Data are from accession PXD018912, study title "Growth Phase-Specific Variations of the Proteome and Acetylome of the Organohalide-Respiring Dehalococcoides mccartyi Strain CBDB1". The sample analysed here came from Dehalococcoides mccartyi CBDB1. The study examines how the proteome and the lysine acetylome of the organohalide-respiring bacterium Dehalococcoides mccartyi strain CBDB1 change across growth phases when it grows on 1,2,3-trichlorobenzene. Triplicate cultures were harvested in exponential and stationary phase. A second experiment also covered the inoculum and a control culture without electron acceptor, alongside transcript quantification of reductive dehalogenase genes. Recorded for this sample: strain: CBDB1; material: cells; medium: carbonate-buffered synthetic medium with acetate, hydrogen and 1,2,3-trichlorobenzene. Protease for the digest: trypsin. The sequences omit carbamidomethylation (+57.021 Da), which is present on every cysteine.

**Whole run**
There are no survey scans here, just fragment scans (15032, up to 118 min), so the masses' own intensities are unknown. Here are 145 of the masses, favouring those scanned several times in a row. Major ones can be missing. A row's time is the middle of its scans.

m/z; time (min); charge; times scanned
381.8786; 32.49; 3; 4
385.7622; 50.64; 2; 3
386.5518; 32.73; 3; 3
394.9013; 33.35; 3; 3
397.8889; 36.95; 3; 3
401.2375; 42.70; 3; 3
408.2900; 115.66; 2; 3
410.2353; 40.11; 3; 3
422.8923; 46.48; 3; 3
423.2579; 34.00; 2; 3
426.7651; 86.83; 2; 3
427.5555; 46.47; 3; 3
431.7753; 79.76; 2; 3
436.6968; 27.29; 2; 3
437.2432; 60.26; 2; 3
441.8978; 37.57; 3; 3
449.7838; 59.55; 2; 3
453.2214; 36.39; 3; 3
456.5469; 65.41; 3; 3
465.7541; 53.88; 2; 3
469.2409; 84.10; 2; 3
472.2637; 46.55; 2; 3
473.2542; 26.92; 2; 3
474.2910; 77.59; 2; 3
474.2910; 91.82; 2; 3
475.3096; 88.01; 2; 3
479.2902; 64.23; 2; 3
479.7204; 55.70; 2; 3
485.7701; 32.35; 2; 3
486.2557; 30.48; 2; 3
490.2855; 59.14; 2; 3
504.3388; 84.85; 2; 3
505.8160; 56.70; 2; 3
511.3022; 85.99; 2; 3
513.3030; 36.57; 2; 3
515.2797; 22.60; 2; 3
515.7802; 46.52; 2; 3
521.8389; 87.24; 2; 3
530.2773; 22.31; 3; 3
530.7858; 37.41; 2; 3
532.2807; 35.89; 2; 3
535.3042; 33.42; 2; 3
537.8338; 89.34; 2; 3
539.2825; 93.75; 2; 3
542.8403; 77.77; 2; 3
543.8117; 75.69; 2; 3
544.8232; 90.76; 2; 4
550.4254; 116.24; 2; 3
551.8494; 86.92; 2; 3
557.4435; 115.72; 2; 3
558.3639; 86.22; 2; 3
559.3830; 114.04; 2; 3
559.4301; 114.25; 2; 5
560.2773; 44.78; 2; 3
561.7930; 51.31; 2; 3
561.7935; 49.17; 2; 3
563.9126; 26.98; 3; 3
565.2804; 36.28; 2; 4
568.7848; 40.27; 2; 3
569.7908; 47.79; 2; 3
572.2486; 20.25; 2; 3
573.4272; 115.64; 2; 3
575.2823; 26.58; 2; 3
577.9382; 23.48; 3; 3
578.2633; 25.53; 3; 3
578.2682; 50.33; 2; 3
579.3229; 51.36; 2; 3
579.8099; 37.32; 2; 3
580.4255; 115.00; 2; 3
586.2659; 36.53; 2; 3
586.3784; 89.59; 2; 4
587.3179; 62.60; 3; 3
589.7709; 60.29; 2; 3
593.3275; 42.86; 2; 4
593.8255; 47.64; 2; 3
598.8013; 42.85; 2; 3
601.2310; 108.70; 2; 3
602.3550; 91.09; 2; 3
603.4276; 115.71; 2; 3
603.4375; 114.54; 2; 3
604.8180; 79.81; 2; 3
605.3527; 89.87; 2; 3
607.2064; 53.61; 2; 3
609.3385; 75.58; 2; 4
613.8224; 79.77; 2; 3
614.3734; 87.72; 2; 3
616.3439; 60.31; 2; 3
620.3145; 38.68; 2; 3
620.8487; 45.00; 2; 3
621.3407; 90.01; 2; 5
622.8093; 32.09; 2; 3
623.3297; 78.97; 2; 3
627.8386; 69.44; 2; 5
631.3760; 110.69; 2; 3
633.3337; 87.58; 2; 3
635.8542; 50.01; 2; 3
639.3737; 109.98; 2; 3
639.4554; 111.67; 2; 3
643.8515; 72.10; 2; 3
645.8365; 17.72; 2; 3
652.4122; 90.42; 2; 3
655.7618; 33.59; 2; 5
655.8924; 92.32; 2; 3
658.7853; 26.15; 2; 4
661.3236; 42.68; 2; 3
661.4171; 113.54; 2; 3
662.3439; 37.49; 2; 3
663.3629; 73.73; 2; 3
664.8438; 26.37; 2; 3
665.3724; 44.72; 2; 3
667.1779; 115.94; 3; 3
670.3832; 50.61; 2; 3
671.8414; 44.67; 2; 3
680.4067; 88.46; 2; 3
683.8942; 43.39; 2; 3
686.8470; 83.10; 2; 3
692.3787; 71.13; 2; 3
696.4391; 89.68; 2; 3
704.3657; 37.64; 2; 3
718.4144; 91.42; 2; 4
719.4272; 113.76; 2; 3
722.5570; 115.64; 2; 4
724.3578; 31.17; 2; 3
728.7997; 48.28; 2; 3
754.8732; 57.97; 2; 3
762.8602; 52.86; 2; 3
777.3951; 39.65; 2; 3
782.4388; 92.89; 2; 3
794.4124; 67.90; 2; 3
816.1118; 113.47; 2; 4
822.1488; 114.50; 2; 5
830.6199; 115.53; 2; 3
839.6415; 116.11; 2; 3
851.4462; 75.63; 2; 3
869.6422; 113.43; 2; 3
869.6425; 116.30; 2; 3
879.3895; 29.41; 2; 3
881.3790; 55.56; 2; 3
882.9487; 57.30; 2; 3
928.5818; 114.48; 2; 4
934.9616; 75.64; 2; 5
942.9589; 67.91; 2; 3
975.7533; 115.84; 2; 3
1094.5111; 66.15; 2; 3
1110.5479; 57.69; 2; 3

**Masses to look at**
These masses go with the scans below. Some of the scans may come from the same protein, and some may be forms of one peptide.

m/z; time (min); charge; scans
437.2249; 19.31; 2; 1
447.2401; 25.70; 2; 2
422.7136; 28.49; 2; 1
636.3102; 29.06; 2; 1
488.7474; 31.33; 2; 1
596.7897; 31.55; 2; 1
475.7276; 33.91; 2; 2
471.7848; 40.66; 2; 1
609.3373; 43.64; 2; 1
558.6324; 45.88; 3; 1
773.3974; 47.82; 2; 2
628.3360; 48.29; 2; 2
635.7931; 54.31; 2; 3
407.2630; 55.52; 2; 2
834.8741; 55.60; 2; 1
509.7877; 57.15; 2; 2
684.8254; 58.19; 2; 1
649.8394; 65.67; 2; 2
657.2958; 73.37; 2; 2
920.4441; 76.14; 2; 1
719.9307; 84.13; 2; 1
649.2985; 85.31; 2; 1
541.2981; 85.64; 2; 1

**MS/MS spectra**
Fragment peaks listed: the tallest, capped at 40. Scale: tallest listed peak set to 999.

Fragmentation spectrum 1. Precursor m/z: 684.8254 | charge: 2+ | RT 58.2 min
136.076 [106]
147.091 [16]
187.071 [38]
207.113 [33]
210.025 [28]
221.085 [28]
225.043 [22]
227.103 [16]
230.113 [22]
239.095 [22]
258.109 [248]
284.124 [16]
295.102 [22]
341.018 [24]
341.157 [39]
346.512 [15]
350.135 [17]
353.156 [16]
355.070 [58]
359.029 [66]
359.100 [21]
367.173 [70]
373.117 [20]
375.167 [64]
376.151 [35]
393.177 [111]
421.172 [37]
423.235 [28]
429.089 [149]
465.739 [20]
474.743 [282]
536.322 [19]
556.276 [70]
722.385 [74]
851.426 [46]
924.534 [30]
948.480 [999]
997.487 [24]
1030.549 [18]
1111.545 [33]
Peptide candidates:
* ADAYPEGEIFTR - near certain, 99%
Peak labels: 423.235 is y(3), 536.322 is y(4), 722.385 is y(6), 851.426 is y(7), 948.480 is y(8), 474.743 is y(8)^2, 1111.545 is y(9), 556.276 is y(9)^2, 187.071 is b(2), 258.109 is b(3), 421.172 is b(4), 465.739 is y(8)-18^2, 230.113 is a(3), 393.177 is a(4), 227.103 is internal-PE, 284.124 is internal-PEG, 350.135 is internal-DAY, 136.076 is imm Y

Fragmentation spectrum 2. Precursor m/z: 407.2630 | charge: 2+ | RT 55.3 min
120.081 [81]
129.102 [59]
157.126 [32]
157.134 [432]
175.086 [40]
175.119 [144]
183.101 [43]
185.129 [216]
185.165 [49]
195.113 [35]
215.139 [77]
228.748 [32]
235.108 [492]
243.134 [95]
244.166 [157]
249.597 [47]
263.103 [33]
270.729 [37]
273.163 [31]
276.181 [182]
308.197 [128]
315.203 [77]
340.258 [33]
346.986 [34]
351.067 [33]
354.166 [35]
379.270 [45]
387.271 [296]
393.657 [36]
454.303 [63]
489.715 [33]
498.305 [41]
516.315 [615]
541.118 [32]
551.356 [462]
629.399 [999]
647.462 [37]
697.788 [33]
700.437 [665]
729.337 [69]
Peptide candidates:
* LAIEVLR - near certain, 99%
Peak labels: 175.119 is y(1), 387.271 is y(3), 516.315 is y(4), 629.399 is y(5), 315.203 is y(5)^2, 700.437 is y(6), 185.129 is b(2), 498.305 is y(4)-18, 157.134 is a(2), 215.139 is internal-IE-28, 243.134 is internal-IE

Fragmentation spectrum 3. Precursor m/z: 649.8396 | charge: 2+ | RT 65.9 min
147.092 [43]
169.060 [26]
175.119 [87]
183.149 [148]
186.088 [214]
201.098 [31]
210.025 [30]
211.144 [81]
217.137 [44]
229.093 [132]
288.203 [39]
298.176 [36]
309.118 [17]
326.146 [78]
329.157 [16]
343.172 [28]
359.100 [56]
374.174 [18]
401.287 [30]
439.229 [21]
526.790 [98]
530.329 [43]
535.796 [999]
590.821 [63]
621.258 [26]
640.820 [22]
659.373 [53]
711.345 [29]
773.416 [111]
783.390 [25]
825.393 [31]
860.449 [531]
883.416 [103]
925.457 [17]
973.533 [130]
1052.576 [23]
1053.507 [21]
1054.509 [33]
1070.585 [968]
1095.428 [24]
Peptide candidates:
* [Carbamyl]-GQPLSNEELIR - likely, 80%
* another sequence or form - long shot, 20%
Peak labels: 175.119 is y(1), 288.203 is y(2), 401.287 is y(3), 530.329 is y(4), 659.373 is y(5), 773.416 is y(6), 860.449 is y(7), 973.533 is y(8), 1070.585 is y(9), 535.796 is y(9)^2, 229.093 is b(2), 326.146 is b(3), 439.229 is b(4), 1052.576 is y(9)-18, 526.790 is y(9)-18^2, 590.821 is y(10)-18^2, 309.118 is b(3)-17, 201.098 is a(2), 183.149 is internal-PL-28, 211.144 is internal-PL, 298.176 is internal-PLS

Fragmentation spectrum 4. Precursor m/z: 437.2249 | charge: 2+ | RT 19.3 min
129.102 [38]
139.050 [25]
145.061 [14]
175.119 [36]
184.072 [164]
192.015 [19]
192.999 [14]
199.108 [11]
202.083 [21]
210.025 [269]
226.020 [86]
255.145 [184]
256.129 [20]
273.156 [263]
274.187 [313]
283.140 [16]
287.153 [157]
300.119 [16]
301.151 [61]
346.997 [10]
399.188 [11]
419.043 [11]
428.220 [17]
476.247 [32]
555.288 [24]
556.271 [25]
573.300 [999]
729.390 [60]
Peptide candidates:
* GSGVPSDVR - near certain, 99%
Peak labels: 175.119 is y(1), 274.187 is y(2), 476.247 is y(4), 573.300 is y(5), 287.153 is y(5)^2, 729.390 is y(7), 145.061 is b(2), 202.083 is b(3), 301.151 is b(4), 555.288 is y(5)-18, 556.271 is y(5)-17, 184.072 is b(3)-18, 283.140 is b(4)-18, 273.156 is a(4), 428.220 is precursor-18^2, 300.119 is internal-PSD, 399.188 is internal-VPSD

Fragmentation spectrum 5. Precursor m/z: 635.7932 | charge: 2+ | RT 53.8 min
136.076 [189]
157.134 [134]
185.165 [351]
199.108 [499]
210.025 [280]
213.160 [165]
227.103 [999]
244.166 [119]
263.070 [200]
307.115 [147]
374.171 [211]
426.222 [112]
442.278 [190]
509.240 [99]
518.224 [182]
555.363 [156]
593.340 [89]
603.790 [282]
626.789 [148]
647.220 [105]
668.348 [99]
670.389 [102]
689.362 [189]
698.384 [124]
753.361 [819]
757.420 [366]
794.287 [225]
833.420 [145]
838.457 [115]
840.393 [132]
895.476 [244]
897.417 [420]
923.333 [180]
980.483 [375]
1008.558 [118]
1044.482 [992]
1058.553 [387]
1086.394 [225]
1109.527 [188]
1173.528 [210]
Peptide candidates:
* PEFGSPFSGM[Oxidation]AK - near certain, 99%
Peak labels: 509.240 is y(5), 753.361 is y(7), 840.393 is y(8), 897.417 is y(9), 1044.482 is y(10), 1173.528 is y(11), 227.103 is b(2), 374.171 is b(3), 518.224 is b(5), 689.362 is y(7)-64, 833.420 is y(9)-64, 980.483 is y(10)-64, 1109.527 is y(11)-64, 199.108 is a(2), 603.790 is precursor-64^2, 626.789 is precursor-18^2

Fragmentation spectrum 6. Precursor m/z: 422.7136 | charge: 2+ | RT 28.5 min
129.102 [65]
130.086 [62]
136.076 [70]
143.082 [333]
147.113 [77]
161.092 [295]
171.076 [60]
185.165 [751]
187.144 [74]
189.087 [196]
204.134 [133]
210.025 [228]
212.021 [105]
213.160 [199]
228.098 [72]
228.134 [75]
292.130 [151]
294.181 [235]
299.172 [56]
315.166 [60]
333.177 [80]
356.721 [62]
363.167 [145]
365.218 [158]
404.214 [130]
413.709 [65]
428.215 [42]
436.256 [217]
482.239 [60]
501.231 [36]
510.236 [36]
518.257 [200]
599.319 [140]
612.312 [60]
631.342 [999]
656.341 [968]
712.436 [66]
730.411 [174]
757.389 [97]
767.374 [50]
Peptide candidates:
* STGYAAFK - near certain, 99%
Peak labels: 147.113 is y(1), 294.181 is y(2), 365.218 is y(3), 436.256 is y(4), 599.319 is y(5), 656.341 is y(6), 757.389 is y(7), 189.087 is b(2), 129.102 is y(1)-18, 130.086 is y(1)-17, 171.076 is b(2)-18, 228.098 is b(3)-18, 161.092 is a(2), 413.709 is precursor-18^2, 292.130 is internal-GYA, 363.167 is internal-GYAA, 136.076 is imm Y
Likely interfering peptide: LVLNAEGK [z=2] - 204.134 is y(2), 213.160 is b(2), 333.177 is y(3), 404.214 is y(4), 518.257 is y(5), 631.342 is y(6), 730.411 is y(7)

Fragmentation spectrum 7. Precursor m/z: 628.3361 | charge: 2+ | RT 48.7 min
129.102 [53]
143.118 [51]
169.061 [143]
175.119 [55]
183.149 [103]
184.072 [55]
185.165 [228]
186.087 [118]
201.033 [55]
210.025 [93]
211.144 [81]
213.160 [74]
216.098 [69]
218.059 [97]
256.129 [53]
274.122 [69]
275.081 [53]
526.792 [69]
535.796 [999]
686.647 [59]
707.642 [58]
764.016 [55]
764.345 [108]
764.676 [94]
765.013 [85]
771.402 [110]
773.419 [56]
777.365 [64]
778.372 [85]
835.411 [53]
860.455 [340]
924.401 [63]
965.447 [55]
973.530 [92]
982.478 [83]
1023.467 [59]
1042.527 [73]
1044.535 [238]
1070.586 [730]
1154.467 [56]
Peptide candidates:
* GQPLSNEELIR - near certain, 99%
Peak labels: 175.119 is y(1), 773.419 is y(6), 860.455 is y(7), 973.530 is y(8), 1070.586 is y(9), 535.796 is y(9)^2, 186.087 is b(2), 526.792 is y(9)-18^2, 169.061 is b(2)-17, 183.149 is internal-PL-28, 211.144 is internal-PL

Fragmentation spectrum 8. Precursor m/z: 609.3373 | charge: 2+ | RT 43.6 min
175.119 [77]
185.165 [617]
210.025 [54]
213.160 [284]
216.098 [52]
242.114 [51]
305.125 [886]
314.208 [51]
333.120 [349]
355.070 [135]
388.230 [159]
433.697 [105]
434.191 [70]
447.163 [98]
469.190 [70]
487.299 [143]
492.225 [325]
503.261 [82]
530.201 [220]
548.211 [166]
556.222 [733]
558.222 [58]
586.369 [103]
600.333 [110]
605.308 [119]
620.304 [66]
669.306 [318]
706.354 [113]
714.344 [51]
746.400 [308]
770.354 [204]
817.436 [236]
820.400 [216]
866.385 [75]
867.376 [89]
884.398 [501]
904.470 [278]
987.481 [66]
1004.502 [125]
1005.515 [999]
Peptide candidates:
* VITSACVVGGVR - near certain, 99%
Peak labels: 175.119 is y(1), 388.230 is y(4), 487.299 is y(5), 586.369 is y(6), 746.400 is y(7), 817.436 is y(8), 904.470 is y(9), 1005.515 is y(10), 503.261 is y(10)^2, 213.160 is b(2), 314.208 is b(3), 185.165 is a(2), 600.333 is precursor-18^2

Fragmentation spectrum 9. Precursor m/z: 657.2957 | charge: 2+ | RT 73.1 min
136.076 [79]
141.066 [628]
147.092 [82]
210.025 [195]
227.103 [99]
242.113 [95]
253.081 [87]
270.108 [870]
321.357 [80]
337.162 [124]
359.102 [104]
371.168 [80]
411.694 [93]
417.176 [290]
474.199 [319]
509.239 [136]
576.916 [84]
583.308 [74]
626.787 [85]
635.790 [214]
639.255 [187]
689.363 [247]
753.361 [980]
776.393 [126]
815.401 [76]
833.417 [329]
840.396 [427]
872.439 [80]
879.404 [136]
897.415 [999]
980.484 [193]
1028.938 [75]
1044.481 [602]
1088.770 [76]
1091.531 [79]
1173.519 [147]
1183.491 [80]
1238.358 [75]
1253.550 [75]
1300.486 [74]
Compared with scan 5, the neutral mass is about 43.01 Da heavier. Shared peaks include scan 5's y(5), y(7), y(8), y(9), y(10) and y(11). Shifted by that mass: that scan's b(2) to 270.108, b(3) to 417.176.
Peptide candidates:
* [Carbamyl]-PEFGSPFSGM[Oxidation]AK - likely, 80%
* another sequence or form - long shot, 20%
Peak labels: 509.239 is y(5), 753.361 is y(7), 840.396 is y(8), 897.415 is y(9), 1044.481 is y(10), 1173.519 is y(11), 141.066 is b(1), 270.108 is b(2), 417.176 is b(3), 474.199 is b(4), 689.363 is y(7)-64, 776.393 is y(8)-64, 411.694 is y(8)-18^2, 833.417 is y(9)-64, 879.404 is y(9)-18, 980.484 is y(10)-64, 242.113 is a(2)

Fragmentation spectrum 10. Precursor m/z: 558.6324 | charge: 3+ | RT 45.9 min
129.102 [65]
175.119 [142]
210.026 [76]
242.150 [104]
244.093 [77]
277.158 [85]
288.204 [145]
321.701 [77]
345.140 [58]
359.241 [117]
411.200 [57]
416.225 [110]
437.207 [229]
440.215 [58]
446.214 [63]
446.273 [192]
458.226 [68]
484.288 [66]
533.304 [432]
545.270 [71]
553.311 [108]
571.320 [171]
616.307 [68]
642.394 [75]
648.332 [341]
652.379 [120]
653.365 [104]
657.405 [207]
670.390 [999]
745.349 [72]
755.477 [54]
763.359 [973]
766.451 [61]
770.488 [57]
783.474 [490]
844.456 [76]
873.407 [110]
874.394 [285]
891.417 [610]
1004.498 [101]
Peptide candidates:
* KLNQSVIQDDSSAIR - near certain, 99%
Peak labels: 175.119 is y(1), 288.204 is y(2), 359.241 is y(3), 446.273 is y(4), 533.304 is y(5), 648.332 is y(6), 763.359 is y(7), 891.417 is y(8), 446.214 is y(8)^2, 1004.498 is y(9), 484.288 is b(4), 571.320 is b(5), 670.390 is b(6), 783.474 is b(7), 745.349 is y(7)-18, 873.407 is y(8)-18, 874.394 is y(8)-17, 437.207 is y(8)-18^2, 553.311 is b(5)-18, 277.158 is b(5)-18^2, 652.379 is b(6)-18, 653.365 is b(6)-17, 766.451 is b(7)-17, 642.394 is a(6), 755.477 is a(7), 242.150 is internal-IQ
Likely interfering peptide: AGDTLVGVVQR [z=2] - 244.093 is b(3), 345.140 is b(4), 458.226 is b(5), 657.405 is y(6), 770.488 is y(7)

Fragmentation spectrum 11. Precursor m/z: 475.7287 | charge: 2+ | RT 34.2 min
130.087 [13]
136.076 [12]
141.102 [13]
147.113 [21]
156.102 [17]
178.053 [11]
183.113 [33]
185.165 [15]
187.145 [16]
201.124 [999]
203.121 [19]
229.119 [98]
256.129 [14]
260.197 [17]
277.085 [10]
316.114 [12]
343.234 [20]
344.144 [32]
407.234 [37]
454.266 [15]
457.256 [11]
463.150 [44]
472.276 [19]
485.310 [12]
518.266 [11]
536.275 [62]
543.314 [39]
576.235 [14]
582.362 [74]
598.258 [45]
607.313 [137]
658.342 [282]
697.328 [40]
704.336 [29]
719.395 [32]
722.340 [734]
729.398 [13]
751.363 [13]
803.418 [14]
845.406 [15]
Peptide candidates:
* DIDAEM[Oxidation]LK - near certain, 99%
Peak labels: 147.113 is y(1), 260.197 is y(2), 407.234 is y(3), 536.275 is y(4), 607.313 is y(5), 722.340 is y(6), 229.119 is b(2), 344.144 is b(3), 130.087 is y(1)-17, 343.234 is y(3)-64, 472.276 is y(4)-64, 518.266 is y(4)-18, 543.314 is y(5)-64, 658.342 is y(6)-64, 201.124 is a(2), 277.085 is internal-EM[Oxidation], 316.114 is internal-DAE, 463.150 is internal-DAEM[Oxidation]

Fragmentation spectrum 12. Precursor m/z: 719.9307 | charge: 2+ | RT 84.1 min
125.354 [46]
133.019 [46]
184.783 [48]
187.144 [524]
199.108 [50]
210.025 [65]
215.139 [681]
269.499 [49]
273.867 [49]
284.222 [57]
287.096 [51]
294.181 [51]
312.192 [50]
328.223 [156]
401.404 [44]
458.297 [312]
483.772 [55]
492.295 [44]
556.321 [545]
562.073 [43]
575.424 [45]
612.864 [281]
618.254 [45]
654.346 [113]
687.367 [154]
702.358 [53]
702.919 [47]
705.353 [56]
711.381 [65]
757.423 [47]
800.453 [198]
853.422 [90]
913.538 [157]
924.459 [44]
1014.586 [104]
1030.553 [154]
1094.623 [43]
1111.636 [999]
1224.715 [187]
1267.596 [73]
Peptide candidates:
* TILPTLLNDPTLK - near certain, 99%
Peak labels: 458.297 is y(4), 687.367 is y(6), 800.453 is y(7), 913.538 is y(8), 1014.586 is y(9), 1111.636 is y(10), 556.321 is y(10)^2, 1224.715 is y(11), 612.864 is y(11)^2, 215.139 is b(2), 328.223 is b(3), 187.144 is a(2), 199.108 is internal-PT, 294.181 is internal-LPT-18, 312.192 is internal-LPT, 654.346 is internal-PTLLND

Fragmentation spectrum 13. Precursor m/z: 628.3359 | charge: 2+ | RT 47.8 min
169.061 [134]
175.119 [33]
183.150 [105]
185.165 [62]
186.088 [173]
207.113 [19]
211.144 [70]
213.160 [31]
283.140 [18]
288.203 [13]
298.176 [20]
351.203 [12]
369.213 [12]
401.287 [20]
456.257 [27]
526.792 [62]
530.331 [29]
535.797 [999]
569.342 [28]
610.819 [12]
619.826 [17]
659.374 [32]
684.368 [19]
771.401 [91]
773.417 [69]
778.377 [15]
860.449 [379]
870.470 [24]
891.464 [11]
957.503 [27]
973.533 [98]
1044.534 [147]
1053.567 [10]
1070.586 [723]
Same precursor as scan 7. Shared peaks include scan 7's b(2), y(1), y(6), y(7), y(8), y(9) and y(9)^2.
Peptide candidates:
* GQPLSNEELIR - near certain, 99%
Peak labels: 175.119 is y(1), 288.203 is y(2), 401.287 is y(3), 530.331 is y(4), 659.374 is y(5), 773.417 is y(6), 860.449 is y(7), 973.533 is y(8), 1070.586 is y(9), 535.797 is y(9)^2, 186.088 is b(2), 283.140 is b(3), 1053.567 is y(9)-17, 526.792 is y(9)-18^2, 169.061 is b(2)-17, 619.826 is precursor-17^2, 183.150 is internal-PL-28, 211.144 is internal-PL, 298.176 is internal-PLS

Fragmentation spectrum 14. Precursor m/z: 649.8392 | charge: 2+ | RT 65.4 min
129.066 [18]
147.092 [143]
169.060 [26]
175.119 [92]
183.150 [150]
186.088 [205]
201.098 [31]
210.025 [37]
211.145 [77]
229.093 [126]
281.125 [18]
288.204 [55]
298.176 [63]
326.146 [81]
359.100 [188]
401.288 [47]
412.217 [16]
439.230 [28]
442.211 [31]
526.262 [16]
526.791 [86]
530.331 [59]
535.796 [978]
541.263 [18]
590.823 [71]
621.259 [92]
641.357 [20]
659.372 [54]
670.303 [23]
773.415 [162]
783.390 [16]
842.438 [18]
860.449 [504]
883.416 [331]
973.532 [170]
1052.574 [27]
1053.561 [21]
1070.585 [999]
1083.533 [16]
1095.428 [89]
Compared with scan 7, the neutral mass is about 43.01 Da heavier. The peaks in common include scan 7's y(1), y(6), y(7), y(8), y(9) and y(9)^2. Shifted by that mass: that scan's b(2) to 229.093.
Peptide candidates:
* [Carbamyl]-GQPLSNEELIR - very likely, 85%
* another sequence or form - long shot, 15%
Peak labels: 175.119 is y(1), 288.204 is y(2), 401.288 is y(3), 530.331 is y(4), 659.372 is y(5), 773.415 is y(6), 860.449 is y(7), 973.532 is y(8), 1070.585 is y(9), 535.796 is y(9)^2, 229.093 is b(2), 326.146 is b(3), 439.230 is b(4), 526.262 is b(5), 641.357 is y(5)-18, 842.438 is y(7)-18, 1052.574 is y(9)-18, 1053.561 is y(9)-17, 526.791 is y(9)-18^2, 590.823 is y(10)-18^2, 201.098 is a(2), 183.150 is internal-PL-28, 211.145 is internal-PL, 298.176 is internal-PLS, 412.217 is internal-PLSN, 541.263 is internal-PLSNE, 670.303 is internal-PLSNEE

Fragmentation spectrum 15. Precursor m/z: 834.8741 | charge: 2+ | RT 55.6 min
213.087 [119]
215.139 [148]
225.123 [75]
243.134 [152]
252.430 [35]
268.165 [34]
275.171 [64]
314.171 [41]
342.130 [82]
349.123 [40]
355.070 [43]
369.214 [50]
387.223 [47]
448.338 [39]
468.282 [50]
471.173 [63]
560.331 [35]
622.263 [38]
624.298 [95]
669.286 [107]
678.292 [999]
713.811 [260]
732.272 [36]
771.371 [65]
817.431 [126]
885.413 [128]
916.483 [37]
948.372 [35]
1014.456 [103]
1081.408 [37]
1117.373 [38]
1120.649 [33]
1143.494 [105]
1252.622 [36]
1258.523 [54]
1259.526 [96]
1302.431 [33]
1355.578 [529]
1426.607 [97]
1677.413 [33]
Peptide candidates:
* ELAPDEENFYADGAK - near certain, 99%
Peak labels: 275.171 is y(3), 624.298 is y(6), 771.371 is y(7), 885.413 is y(8), 1014.456 is y(9), 1143.494 is y(10), 1258.523 is y(11), 1355.578 is y(12), 678.292 is y(12)^2, 1426.607 is y(13), 713.811 is y(13)^2, 243.134 is b(2), 314.171 is b(3), 669.286 is y(12)-18^2, 225.123 is b(2)-18, 215.139 is a(2), 213.087 is internal-PD, 342.130 is internal-PDE, 471.173 is internal-PDEE

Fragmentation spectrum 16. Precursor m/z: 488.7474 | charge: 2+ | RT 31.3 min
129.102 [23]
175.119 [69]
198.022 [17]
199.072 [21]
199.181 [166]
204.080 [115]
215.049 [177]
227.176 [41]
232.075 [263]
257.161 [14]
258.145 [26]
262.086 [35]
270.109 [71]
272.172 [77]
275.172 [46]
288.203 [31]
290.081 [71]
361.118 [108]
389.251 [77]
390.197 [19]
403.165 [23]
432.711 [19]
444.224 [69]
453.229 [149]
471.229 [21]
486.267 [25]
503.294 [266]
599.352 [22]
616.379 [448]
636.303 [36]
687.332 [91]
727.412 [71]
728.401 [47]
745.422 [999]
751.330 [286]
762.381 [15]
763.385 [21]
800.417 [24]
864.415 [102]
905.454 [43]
Peptide candidates:
* ACELNTLR - likely, 65%
* ACEINTLR - long shot, 35%
I/L variants: identical fragment masses.
Peak labels (top candidate): 175.119 is y(1), 288.203 is y(2), 389.251 is y(3), 503.294 is y(4), 616.379 is y(5), 745.422 is y(6), 905.454 is y(7), 453.229 is y(7)^2, 232.075 is b(2), 361.118 is b(3), 486.267 is y(4)-17, 599.352 is y(5)-17, 727.412 is y(6)-18, 728.401 is y(6)-17, 444.224 is y(7)-18^2, 204.080 is a(2), 262.086 is internal-CE-28, 290.081 is internal-CE, 403.165 is internal-CEL
Likely interfering peptide: LLDM[Oxidation]VDQK [z=2] - 227.176 is b(2), 275.172 is y(2), 390.197 is y(3), 636.303 is y(5), 751.330 is y(6), 864.415 is y(7)

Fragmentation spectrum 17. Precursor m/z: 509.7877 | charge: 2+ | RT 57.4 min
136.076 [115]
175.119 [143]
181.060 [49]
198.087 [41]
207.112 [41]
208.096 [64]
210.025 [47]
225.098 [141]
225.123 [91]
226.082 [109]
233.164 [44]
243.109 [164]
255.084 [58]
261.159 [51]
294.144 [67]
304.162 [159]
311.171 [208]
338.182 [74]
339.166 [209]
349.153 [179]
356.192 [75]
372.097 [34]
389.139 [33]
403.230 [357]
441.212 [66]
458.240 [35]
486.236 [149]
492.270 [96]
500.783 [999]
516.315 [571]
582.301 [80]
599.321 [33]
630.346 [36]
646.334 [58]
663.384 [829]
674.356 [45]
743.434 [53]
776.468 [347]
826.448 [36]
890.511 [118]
Peptide candidates:
* QNIFLVER - near certain, 99%
Peak labels: 175.119 is y(1), 304.162 is y(2), 403.230 is y(3), 516.315 is y(4), 663.384 is y(5), 776.468 is y(6), 890.511 is y(7), 243.109 is b(2), 356.192 is b(3), 225.098 is b(2)-18, 226.082 is b(2)-17, 338.182 is b(3)-18, 339.166 is b(3)-17, 486.236 is b(4)-17, 599.321 is b(5)-17, 826.448 is b(7)-18, 500.783 is precursor-18^2, 233.164 is internal-IF-28, 261.159 is internal-IF

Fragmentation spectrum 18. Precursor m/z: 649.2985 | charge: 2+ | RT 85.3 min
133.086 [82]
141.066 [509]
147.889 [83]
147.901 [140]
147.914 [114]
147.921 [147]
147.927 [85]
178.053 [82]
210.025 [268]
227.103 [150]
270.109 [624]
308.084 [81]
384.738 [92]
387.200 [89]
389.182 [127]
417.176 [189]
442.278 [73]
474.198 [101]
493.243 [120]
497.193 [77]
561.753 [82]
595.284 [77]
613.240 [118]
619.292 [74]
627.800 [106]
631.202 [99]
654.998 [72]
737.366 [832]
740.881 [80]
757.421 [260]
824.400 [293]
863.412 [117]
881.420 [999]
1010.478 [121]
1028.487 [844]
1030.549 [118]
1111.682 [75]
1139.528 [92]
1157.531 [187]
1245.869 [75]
Peptide candidates:
* [Carbamyl]-PEFGSPFSGMAK - likely, 70%
* another sequence or form - long shot, 30%
Peak labels: 493.243 is y(5), 737.366 is y(7), 824.400 is y(8), 881.420 is y(9), 1028.487 is y(10), 1157.531 is y(11), 141.066 is b(1), 270.109 is b(2), 417.176 is b(3), 474.198 is b(4), 863.412 is y(9)-18, 1010.478 is y(10)-18, 1139.528 is y(11)-18, 389.182 is a(3)

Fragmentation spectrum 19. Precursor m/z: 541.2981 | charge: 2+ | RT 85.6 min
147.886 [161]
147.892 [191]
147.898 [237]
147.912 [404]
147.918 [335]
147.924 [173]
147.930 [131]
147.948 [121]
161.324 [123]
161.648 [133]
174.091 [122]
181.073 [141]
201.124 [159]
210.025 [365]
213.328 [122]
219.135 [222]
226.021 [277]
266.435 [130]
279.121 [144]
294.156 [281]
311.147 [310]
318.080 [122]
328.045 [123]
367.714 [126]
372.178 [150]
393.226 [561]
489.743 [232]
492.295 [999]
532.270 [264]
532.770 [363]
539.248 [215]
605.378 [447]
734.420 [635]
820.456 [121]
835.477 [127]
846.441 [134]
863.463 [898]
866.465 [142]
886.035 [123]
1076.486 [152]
Peptide candidates:
* [Carbamyl]-HLVVLEEVT - very likely, 90%
Peak labels: 219.135 is y(2), 181.073 is b(1), 294.156 is b(2), 393.226 is b(3), 492.295 is b(4), 605.378 is b(5), 734.420 is b(6), 367.714 is b(6)^2, 863.463 is b(7), 201.124 is y(2)-18, 372.178 is internal-LEE

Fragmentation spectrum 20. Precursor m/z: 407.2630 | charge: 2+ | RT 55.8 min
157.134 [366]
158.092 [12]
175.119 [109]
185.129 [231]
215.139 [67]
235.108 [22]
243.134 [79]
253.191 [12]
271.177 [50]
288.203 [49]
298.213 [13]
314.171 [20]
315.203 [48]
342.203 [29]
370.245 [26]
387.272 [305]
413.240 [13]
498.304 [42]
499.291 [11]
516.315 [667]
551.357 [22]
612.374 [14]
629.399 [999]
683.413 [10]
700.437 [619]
Same precursor as scan 2. Shared peaks include scan 2's b(2), y(1), y(3), y(4), y(5), y(5)^2 and y(6).
Peptide candidates:
* LAIEVLR - near certain, 99%
Peak labels: 175.119 is y(1), 288.203 is y(2), 387.272 is y(3), 516.315 is y(4), 629.399 is y(5), 315.203 is y(5)^2, 700.437 is y(6), 185.129 is b(2), 298.213 is b(3), 158.092 is y(1)-17, 271.177 is y(2)-17, 370.245 is y(3)-17, 498.304 is y(4)-18, 499.291 is y(4)-17, 612.374 is y(5)-17, 683.413 is y(6)-17, 157.134 is a(2), 215.139 is internal-IE-28, 243.134 is internal-IE, 314.171 is internal-AIE, 342.203 is internal-IEV, 413.240 is internal-AIEV

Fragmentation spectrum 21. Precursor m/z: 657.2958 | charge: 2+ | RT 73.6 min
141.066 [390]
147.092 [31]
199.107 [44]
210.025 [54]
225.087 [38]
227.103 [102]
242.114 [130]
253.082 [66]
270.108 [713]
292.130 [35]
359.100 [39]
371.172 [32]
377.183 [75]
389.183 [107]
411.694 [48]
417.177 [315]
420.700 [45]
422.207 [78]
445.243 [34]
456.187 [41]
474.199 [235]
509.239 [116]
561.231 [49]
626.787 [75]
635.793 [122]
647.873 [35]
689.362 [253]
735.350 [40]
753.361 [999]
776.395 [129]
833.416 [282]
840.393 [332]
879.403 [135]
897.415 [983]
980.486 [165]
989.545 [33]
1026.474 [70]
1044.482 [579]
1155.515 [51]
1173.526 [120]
Compared with scan 5, this peptide measures about 43.01 Da heavier. The peaks in common include scan 5's y(5), y(7), y(8), y(9), y(10) and y(11). Shifted by that mass: that scan's b(2) to 270.108, b(3) to 417.177, b(5) to 561.231.
Peptide candidates:
* [Carbamyl]-PEFGSPFSGM[Oxidation]AK - toss-up, 60%
* another sequence or form - toss-up, 40%
Peak labels: 422.207 is y(4), 509.239 is y(5), 753.361 is y(7), 377.183 is y(7)^2, 840.393 is y(8), 420.700 is y(8)^2, 897.415 is y(9), 1044.482 is y(10), 1173.526 is y(11), 141.066 is b(1), 270.108 is b(2), 417.177 is b(3), 474.199 is b(4), 561.231 is b(5), 445.243 is y(5)-64, 689.362 is y(7)-64, 735.350 is y(7)-18, 776.395 is y(8)-64, 411.694 is y(8)-18^2, 833.416 is y(9)-64, 879.403 is y(9)-18, 980.486 is y(10)-64, 1026.474 is y(10)-18, 1155.515 is y(11)-18, 456.187 is b(4)-18, 242.114 is a(2), 389.183 is a(3), 292.130 is internal-FGS

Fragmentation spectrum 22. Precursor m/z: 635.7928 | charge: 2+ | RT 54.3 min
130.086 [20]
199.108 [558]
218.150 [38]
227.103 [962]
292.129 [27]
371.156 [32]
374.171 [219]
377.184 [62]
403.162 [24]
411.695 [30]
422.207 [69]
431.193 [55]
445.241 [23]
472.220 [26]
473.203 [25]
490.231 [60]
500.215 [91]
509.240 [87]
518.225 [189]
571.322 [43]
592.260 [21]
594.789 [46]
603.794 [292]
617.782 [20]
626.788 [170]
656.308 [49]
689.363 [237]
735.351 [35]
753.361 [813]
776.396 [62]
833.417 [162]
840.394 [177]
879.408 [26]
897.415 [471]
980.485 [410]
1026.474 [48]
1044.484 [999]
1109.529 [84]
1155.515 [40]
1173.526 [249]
Same precursor as scan 5. The peaks in common include that scan's b(3), b(5), y(5), y(7), y(8), y(9), y(10) and y(11).
Peptide candidates:
* PEFGSPFSGM[Oxidation]AK - near certain, 99%
Peak labels: 218.150 is y(2), 422.207 is y(4), 509.240 is y(5), 656.308 is y(6), 753.361 is y(7), 377.184 is y(7)^2, 840.394 is y(8), 897.415 is y(9), 1044.484 is y(10), 1173.526 is y(11), 227.103 is b(2), 374.171 is b(3), 431.193 is b(4), 518.225 is b(5), 130.086 is y(1)-17, 445.241 is y(5)-64, 689.363 is y(7)-64, 735.351 is y(7)-18, 776.396 is y(8)-64, 411.695 is y(8)-18^2, 833.417 is y(9)-64, 879.408 is y(9)-18, 980.485 is y(10)-64, 1026.474 is y(10)-18, 1109.529 is y(11)-64, 1155.515 is y(11)-18, 500.215 is b(5)-18, 199.108 is a(2), 490.231 is a(5), 603.794 is precursor-64^2, 626.788 is precursor-18^2, 292.129 is internal-FGS

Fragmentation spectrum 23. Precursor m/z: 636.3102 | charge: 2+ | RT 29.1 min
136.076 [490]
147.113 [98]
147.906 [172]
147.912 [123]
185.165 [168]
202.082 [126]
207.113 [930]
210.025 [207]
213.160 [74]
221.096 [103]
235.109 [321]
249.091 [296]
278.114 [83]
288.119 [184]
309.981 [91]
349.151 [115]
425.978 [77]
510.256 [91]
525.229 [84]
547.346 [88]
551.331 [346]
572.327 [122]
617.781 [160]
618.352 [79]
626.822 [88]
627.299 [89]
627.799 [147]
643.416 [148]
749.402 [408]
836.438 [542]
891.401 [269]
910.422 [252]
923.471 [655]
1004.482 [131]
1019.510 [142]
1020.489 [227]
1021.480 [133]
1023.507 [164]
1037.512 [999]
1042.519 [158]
Peptide candidates:
* AYNSSSDTSLVK - near certain, 99%
Peak labels: 147.113 is y(1), 547.346 is y(5), 749.402 is y(7), 836.438 is y(8), 923.471 is y(9), 1037.512 is y(10), 235.109 is b(2), 349.151 is b(3), 1019.510 is y(10)-18, 1020.489 is y(10)-17, 510.256 is y(10)-18^2, 207.113 is a(2), 627.299 is precursor-18^2, 627.799 is precursor-17^2, 185.165 is internal-LV-28, 202.082 is internal-NS, 213.160 is internal-LV, 278.114 is internal-YN, 136.076 is imm Y

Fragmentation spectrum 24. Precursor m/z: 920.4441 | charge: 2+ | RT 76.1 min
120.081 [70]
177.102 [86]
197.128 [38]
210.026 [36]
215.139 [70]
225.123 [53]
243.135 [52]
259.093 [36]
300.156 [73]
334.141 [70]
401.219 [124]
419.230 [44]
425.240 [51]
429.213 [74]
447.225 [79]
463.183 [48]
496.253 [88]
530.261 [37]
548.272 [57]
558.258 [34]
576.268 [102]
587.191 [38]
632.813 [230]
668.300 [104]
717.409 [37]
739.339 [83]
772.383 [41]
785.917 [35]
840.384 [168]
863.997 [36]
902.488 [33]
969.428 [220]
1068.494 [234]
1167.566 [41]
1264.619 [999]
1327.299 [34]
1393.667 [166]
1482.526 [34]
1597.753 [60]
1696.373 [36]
Peptide candidates:
* ELGFEPVVETAGDSYAR - near certain, 99%
Peak labels: 496.253 is y(4), 668.300 is y(6), 739.339 is y(7), 840.384 is y(8), 969.428 is y(9), 1068.494 is y(10), 1167.566 is y(11), 1264.619 is y(12), 632.813 is y(12)^2, 1393.667 is y(13), 1597.753 is y(15), 243.135 is b(2), 300.156 is b(3), 447.225 is b(4), 576.268 is b(5), 772.383 is b(7), 225.123 is b(2)-18, 429.213 is b(4)-18, 558.258 is b(5)-18, 215.139 is a(2), 419.230 is a(4), 548.272 is a(5), 197.128 is internal-PV, 334.141 is internal-GFE, 425.240 is internal-EPVV, 120.081 is imm F

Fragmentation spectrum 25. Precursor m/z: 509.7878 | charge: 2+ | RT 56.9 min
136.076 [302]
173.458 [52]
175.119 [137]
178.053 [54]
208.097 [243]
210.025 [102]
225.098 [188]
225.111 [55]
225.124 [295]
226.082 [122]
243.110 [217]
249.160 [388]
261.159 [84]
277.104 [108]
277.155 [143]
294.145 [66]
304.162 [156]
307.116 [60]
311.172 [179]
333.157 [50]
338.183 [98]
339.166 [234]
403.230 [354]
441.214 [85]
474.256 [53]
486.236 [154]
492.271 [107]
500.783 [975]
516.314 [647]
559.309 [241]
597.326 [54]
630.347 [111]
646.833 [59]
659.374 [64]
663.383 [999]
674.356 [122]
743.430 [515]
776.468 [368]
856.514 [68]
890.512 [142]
The same precursor as scan 17. Recurring here: that scan's b(2), y(1), y(2), y(3), y(4), y(5), y(6) and y(7).
Peptide candidates:
* QNIFLVER - near certain, 99%
Peak labels: 175.119 is y(1), 304.162 is y(2), 403.230 is y(3), 516.314 is y(4), 663.383 is y(5), 776.468 is y(6), 890.512 is y(7), 243.110 is b(2), 225.098 is b(2)-18, 226.082 is b(2)-17, 338.183 is b(3)-18, 339.166 is b(3)-17, 486.236 is b(4)-17, 500.783 is precursor-18^2, 261.159 is internal-IF
Likely interfering peptide: YILAPSDLK [z=2] - 277.155 is b(2), 559.309 is y(5), 630.347 is y(6), 743.430 is y(7), 856.514 is y(8)

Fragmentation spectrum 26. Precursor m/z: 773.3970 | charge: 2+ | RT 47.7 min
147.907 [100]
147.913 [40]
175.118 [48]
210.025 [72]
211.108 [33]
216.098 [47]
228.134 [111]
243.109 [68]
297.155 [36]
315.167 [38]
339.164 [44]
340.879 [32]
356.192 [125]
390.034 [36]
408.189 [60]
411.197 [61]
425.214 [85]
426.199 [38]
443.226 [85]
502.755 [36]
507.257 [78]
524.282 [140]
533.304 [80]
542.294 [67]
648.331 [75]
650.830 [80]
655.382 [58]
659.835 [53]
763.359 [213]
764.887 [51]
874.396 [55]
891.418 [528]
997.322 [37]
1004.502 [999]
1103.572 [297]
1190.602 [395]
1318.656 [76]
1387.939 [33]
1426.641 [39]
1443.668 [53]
Relative to scan 10, this peptide measures about 128.10 Da lighter. Recurring here: scan 10's y(1), y(5), y(6), y(7), y(8) and y(9). Moved by the same mass: that scan's b(4) to 356.192 (b(3) here), b(5) to 443.226 (b(4) here), b(6) to 542.294 (b(5) here), b(7) to 655.382 (b(6) here).
Peptide candidates:
* LNQSVIQDDSSAIR - near certain, 99%
Peak labels: 175.118 is y(1), 533.304 is y(5), 648.331 is y(6), 763.359 is y(7), 891.418 is y(8), 1004.502 is y(9), 502.755 is y(9)^2, 1103.572 is y(10), 1190.602 is y(11), 1318.656 is y(12), 659.835 is y(12)^2, 228.134 is b(2), 356.192 is b(3), 443.226 is b(4), 542.294 is b(5), 655.382 is b(6), 874.396 is y(8)-17, 650.830 is y(12)-18^2, 211.108 is b(2)-17, 339.164 is b(3)-17, 425.214 is b(4)-18, 426.199 is b(4)-17, 524.282 is b(5)-18, 764.887 is precursor-17^2, 216.098 is internal-QS, 243.109 is internal-NQ, 297.155 is internal-QSV-18, 315.167 is internal-QSV

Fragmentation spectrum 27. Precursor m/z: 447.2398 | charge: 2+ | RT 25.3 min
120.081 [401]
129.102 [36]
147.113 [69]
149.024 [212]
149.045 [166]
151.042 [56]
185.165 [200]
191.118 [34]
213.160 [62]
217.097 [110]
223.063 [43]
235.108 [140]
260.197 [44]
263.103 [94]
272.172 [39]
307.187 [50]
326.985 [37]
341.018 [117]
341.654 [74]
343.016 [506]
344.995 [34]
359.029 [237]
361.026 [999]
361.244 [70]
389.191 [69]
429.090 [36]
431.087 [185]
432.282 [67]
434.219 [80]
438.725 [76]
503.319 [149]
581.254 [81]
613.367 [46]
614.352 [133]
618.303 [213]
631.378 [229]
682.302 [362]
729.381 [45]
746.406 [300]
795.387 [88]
Peptide candidates:
* FDQAATIK - near certain, 99%
Peak labels: 147.113 is y(1), 260.197 is y(2), 361.244 is y(3), 432.282 is y(4), 503.319 is y(5), 631.378 is y(6), 746.406 is y(7), 263.103 is b(2), 129.102 is y(1)-18, 613.367 is y(6)-18, 614.352 is y(6)-17, 307.187 is y(6)-18^2, 729.381 is y(7)-17, 235.108 is a(2), 438.725 is precursor-17^2, 120.081 is imm F

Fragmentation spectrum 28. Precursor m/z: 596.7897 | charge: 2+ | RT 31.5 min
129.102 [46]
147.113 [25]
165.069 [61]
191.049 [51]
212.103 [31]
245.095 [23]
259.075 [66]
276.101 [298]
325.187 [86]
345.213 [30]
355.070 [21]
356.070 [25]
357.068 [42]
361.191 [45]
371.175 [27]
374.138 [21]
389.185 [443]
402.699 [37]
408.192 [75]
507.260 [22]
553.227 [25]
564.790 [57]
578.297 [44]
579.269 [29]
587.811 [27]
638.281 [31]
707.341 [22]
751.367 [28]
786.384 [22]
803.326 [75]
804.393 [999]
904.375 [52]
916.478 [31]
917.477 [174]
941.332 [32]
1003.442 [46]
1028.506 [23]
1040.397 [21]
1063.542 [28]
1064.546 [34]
Peptide candidates:
* M[Oxidation]QIPEAVCTK - near certain, 99%
Peak labels: 147.113 is y(1), 408.192 is y(3), 507.260 is y(4), 578.297 is y(5), 707.341 is y(6), 804.393 is y(7), 402.699 is y(7)^2, 917.477 is y(8), 276.101 is b(2), 389.185 is b(3), 129.102 is y(1)-18, 786.384 is y(7)-18, 1028.506 is y(9)-17, 212.103 is b(2)-64, 259.075 is b(2)-17, 325.187 is b(3)-64, 371.175 is b(3)-18, 361.191 is a(3), 564.790 is precursor-64^2

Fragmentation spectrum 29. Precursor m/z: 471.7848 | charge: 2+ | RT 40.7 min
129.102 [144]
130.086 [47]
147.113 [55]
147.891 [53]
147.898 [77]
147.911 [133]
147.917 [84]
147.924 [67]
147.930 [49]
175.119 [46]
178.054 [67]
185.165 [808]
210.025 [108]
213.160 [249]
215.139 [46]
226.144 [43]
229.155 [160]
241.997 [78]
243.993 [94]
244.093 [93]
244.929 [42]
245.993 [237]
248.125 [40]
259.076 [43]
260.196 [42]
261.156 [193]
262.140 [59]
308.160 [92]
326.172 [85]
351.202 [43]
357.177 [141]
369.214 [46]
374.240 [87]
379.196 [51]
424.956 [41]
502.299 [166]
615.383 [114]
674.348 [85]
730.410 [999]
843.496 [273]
Peptide candidates:
* VIDQLINK - near certain, 98%
Peak labels: 147.113 is y(1), 261.156 is y(2), 374.240 is y(3), 615.383 is y(5), 730.410 is y(6), 843.496 is y(7), 213.160 is b(2), 129.102 is y(1)-18, 130.086 is y(1)-17, 185.165 is a(2), 244.093 is internal-DQ, 357.177 is internal-IDQ

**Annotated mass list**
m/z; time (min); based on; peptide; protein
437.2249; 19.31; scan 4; GSGVPSDVR; cbdbA850
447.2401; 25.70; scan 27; FDQAATIK; rpmD
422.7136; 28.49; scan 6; STGYAAFK; cbdbA850
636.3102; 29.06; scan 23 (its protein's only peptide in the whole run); AYNSSSDTSLVK; cbdbA767 (rests on one peptide)
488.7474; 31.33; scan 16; ACELNTLR (I or L uncertain); cbdbA850
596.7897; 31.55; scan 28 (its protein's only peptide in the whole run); M[Oxidation]QIPEAVCTK; cbdbA156 (rests on one peptide)
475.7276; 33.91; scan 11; DIDAEM[Oxidation]LK; cbdbA850
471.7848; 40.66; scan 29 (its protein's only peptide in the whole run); VIDQLINK; cbdbA647 (rests on one peptide)
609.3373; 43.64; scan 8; VITSACVVGGVR; cbdbA850
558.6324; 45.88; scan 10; KLNQSVIQDDSSAIR; rpmD
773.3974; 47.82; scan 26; LNQSVIQDDSSAIR; rpmD
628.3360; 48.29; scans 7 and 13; GQPLSNEELIR; cbdbA113
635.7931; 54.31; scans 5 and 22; PEFGSPFSGM[Oxidation]AK; cbdbA113
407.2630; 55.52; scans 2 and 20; LAIEVLR; cbdbA113
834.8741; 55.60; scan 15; ELAPDEENFYADGAK; cbdbA113
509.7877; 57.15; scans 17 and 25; QNIFLVER; cbdbA850
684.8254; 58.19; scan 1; ADAYPEGEIFTR; cbdbA850
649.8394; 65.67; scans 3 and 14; [Carbamyl]-GQPLSNEELIR; cbdbA113
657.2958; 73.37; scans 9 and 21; [Carbamyl]-PEFGSPFSGM[Oxidation]AK (uncertain); cbdbA113, if the peptide is right
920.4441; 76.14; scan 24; ELGFEPVVETAGDSYAR; cbdbA850
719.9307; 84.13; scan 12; TILPTLLNDPTLK; cbdbA850
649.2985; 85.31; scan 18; [Carbamyl]-PEFGSPFSGMAK (uncertain); cbdbA113, if the peptide is right
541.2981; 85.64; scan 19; [Carbamyl]-HLVVLEEVT; rpmD

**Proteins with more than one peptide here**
- Scans 1, 4, 6, 8, 11, 12, 16, 17, 24 and 25: 9 peptides of Hydrogenase, group 4, EchE subunit (cbdbA850, A0A916NUZ4). These scans cover residues 47-62, 146-157, 159-166, 182-194, 220-253 and 284-295 of its 359 residues.
- Scans 2, 5, 7, 13, 14, 15, 20 and 22: 4 peptides of Rubrerythrin diiron-binding domain-containing protein (cbdbA113, A0A916KLN1). These scans cover residues 2-24, 51-57 and 76-90 of its 102 residues. Scans 3, 9, 18 and 21 may belong here too.
- Scans 10, 19, 26 and 27: 4 peptides of Large ribosomal subunit protein uL30 (rpmD, Q3ZZQ6). These scans cover residues 17-24, 30-44 and 52-60 of its 60 residues.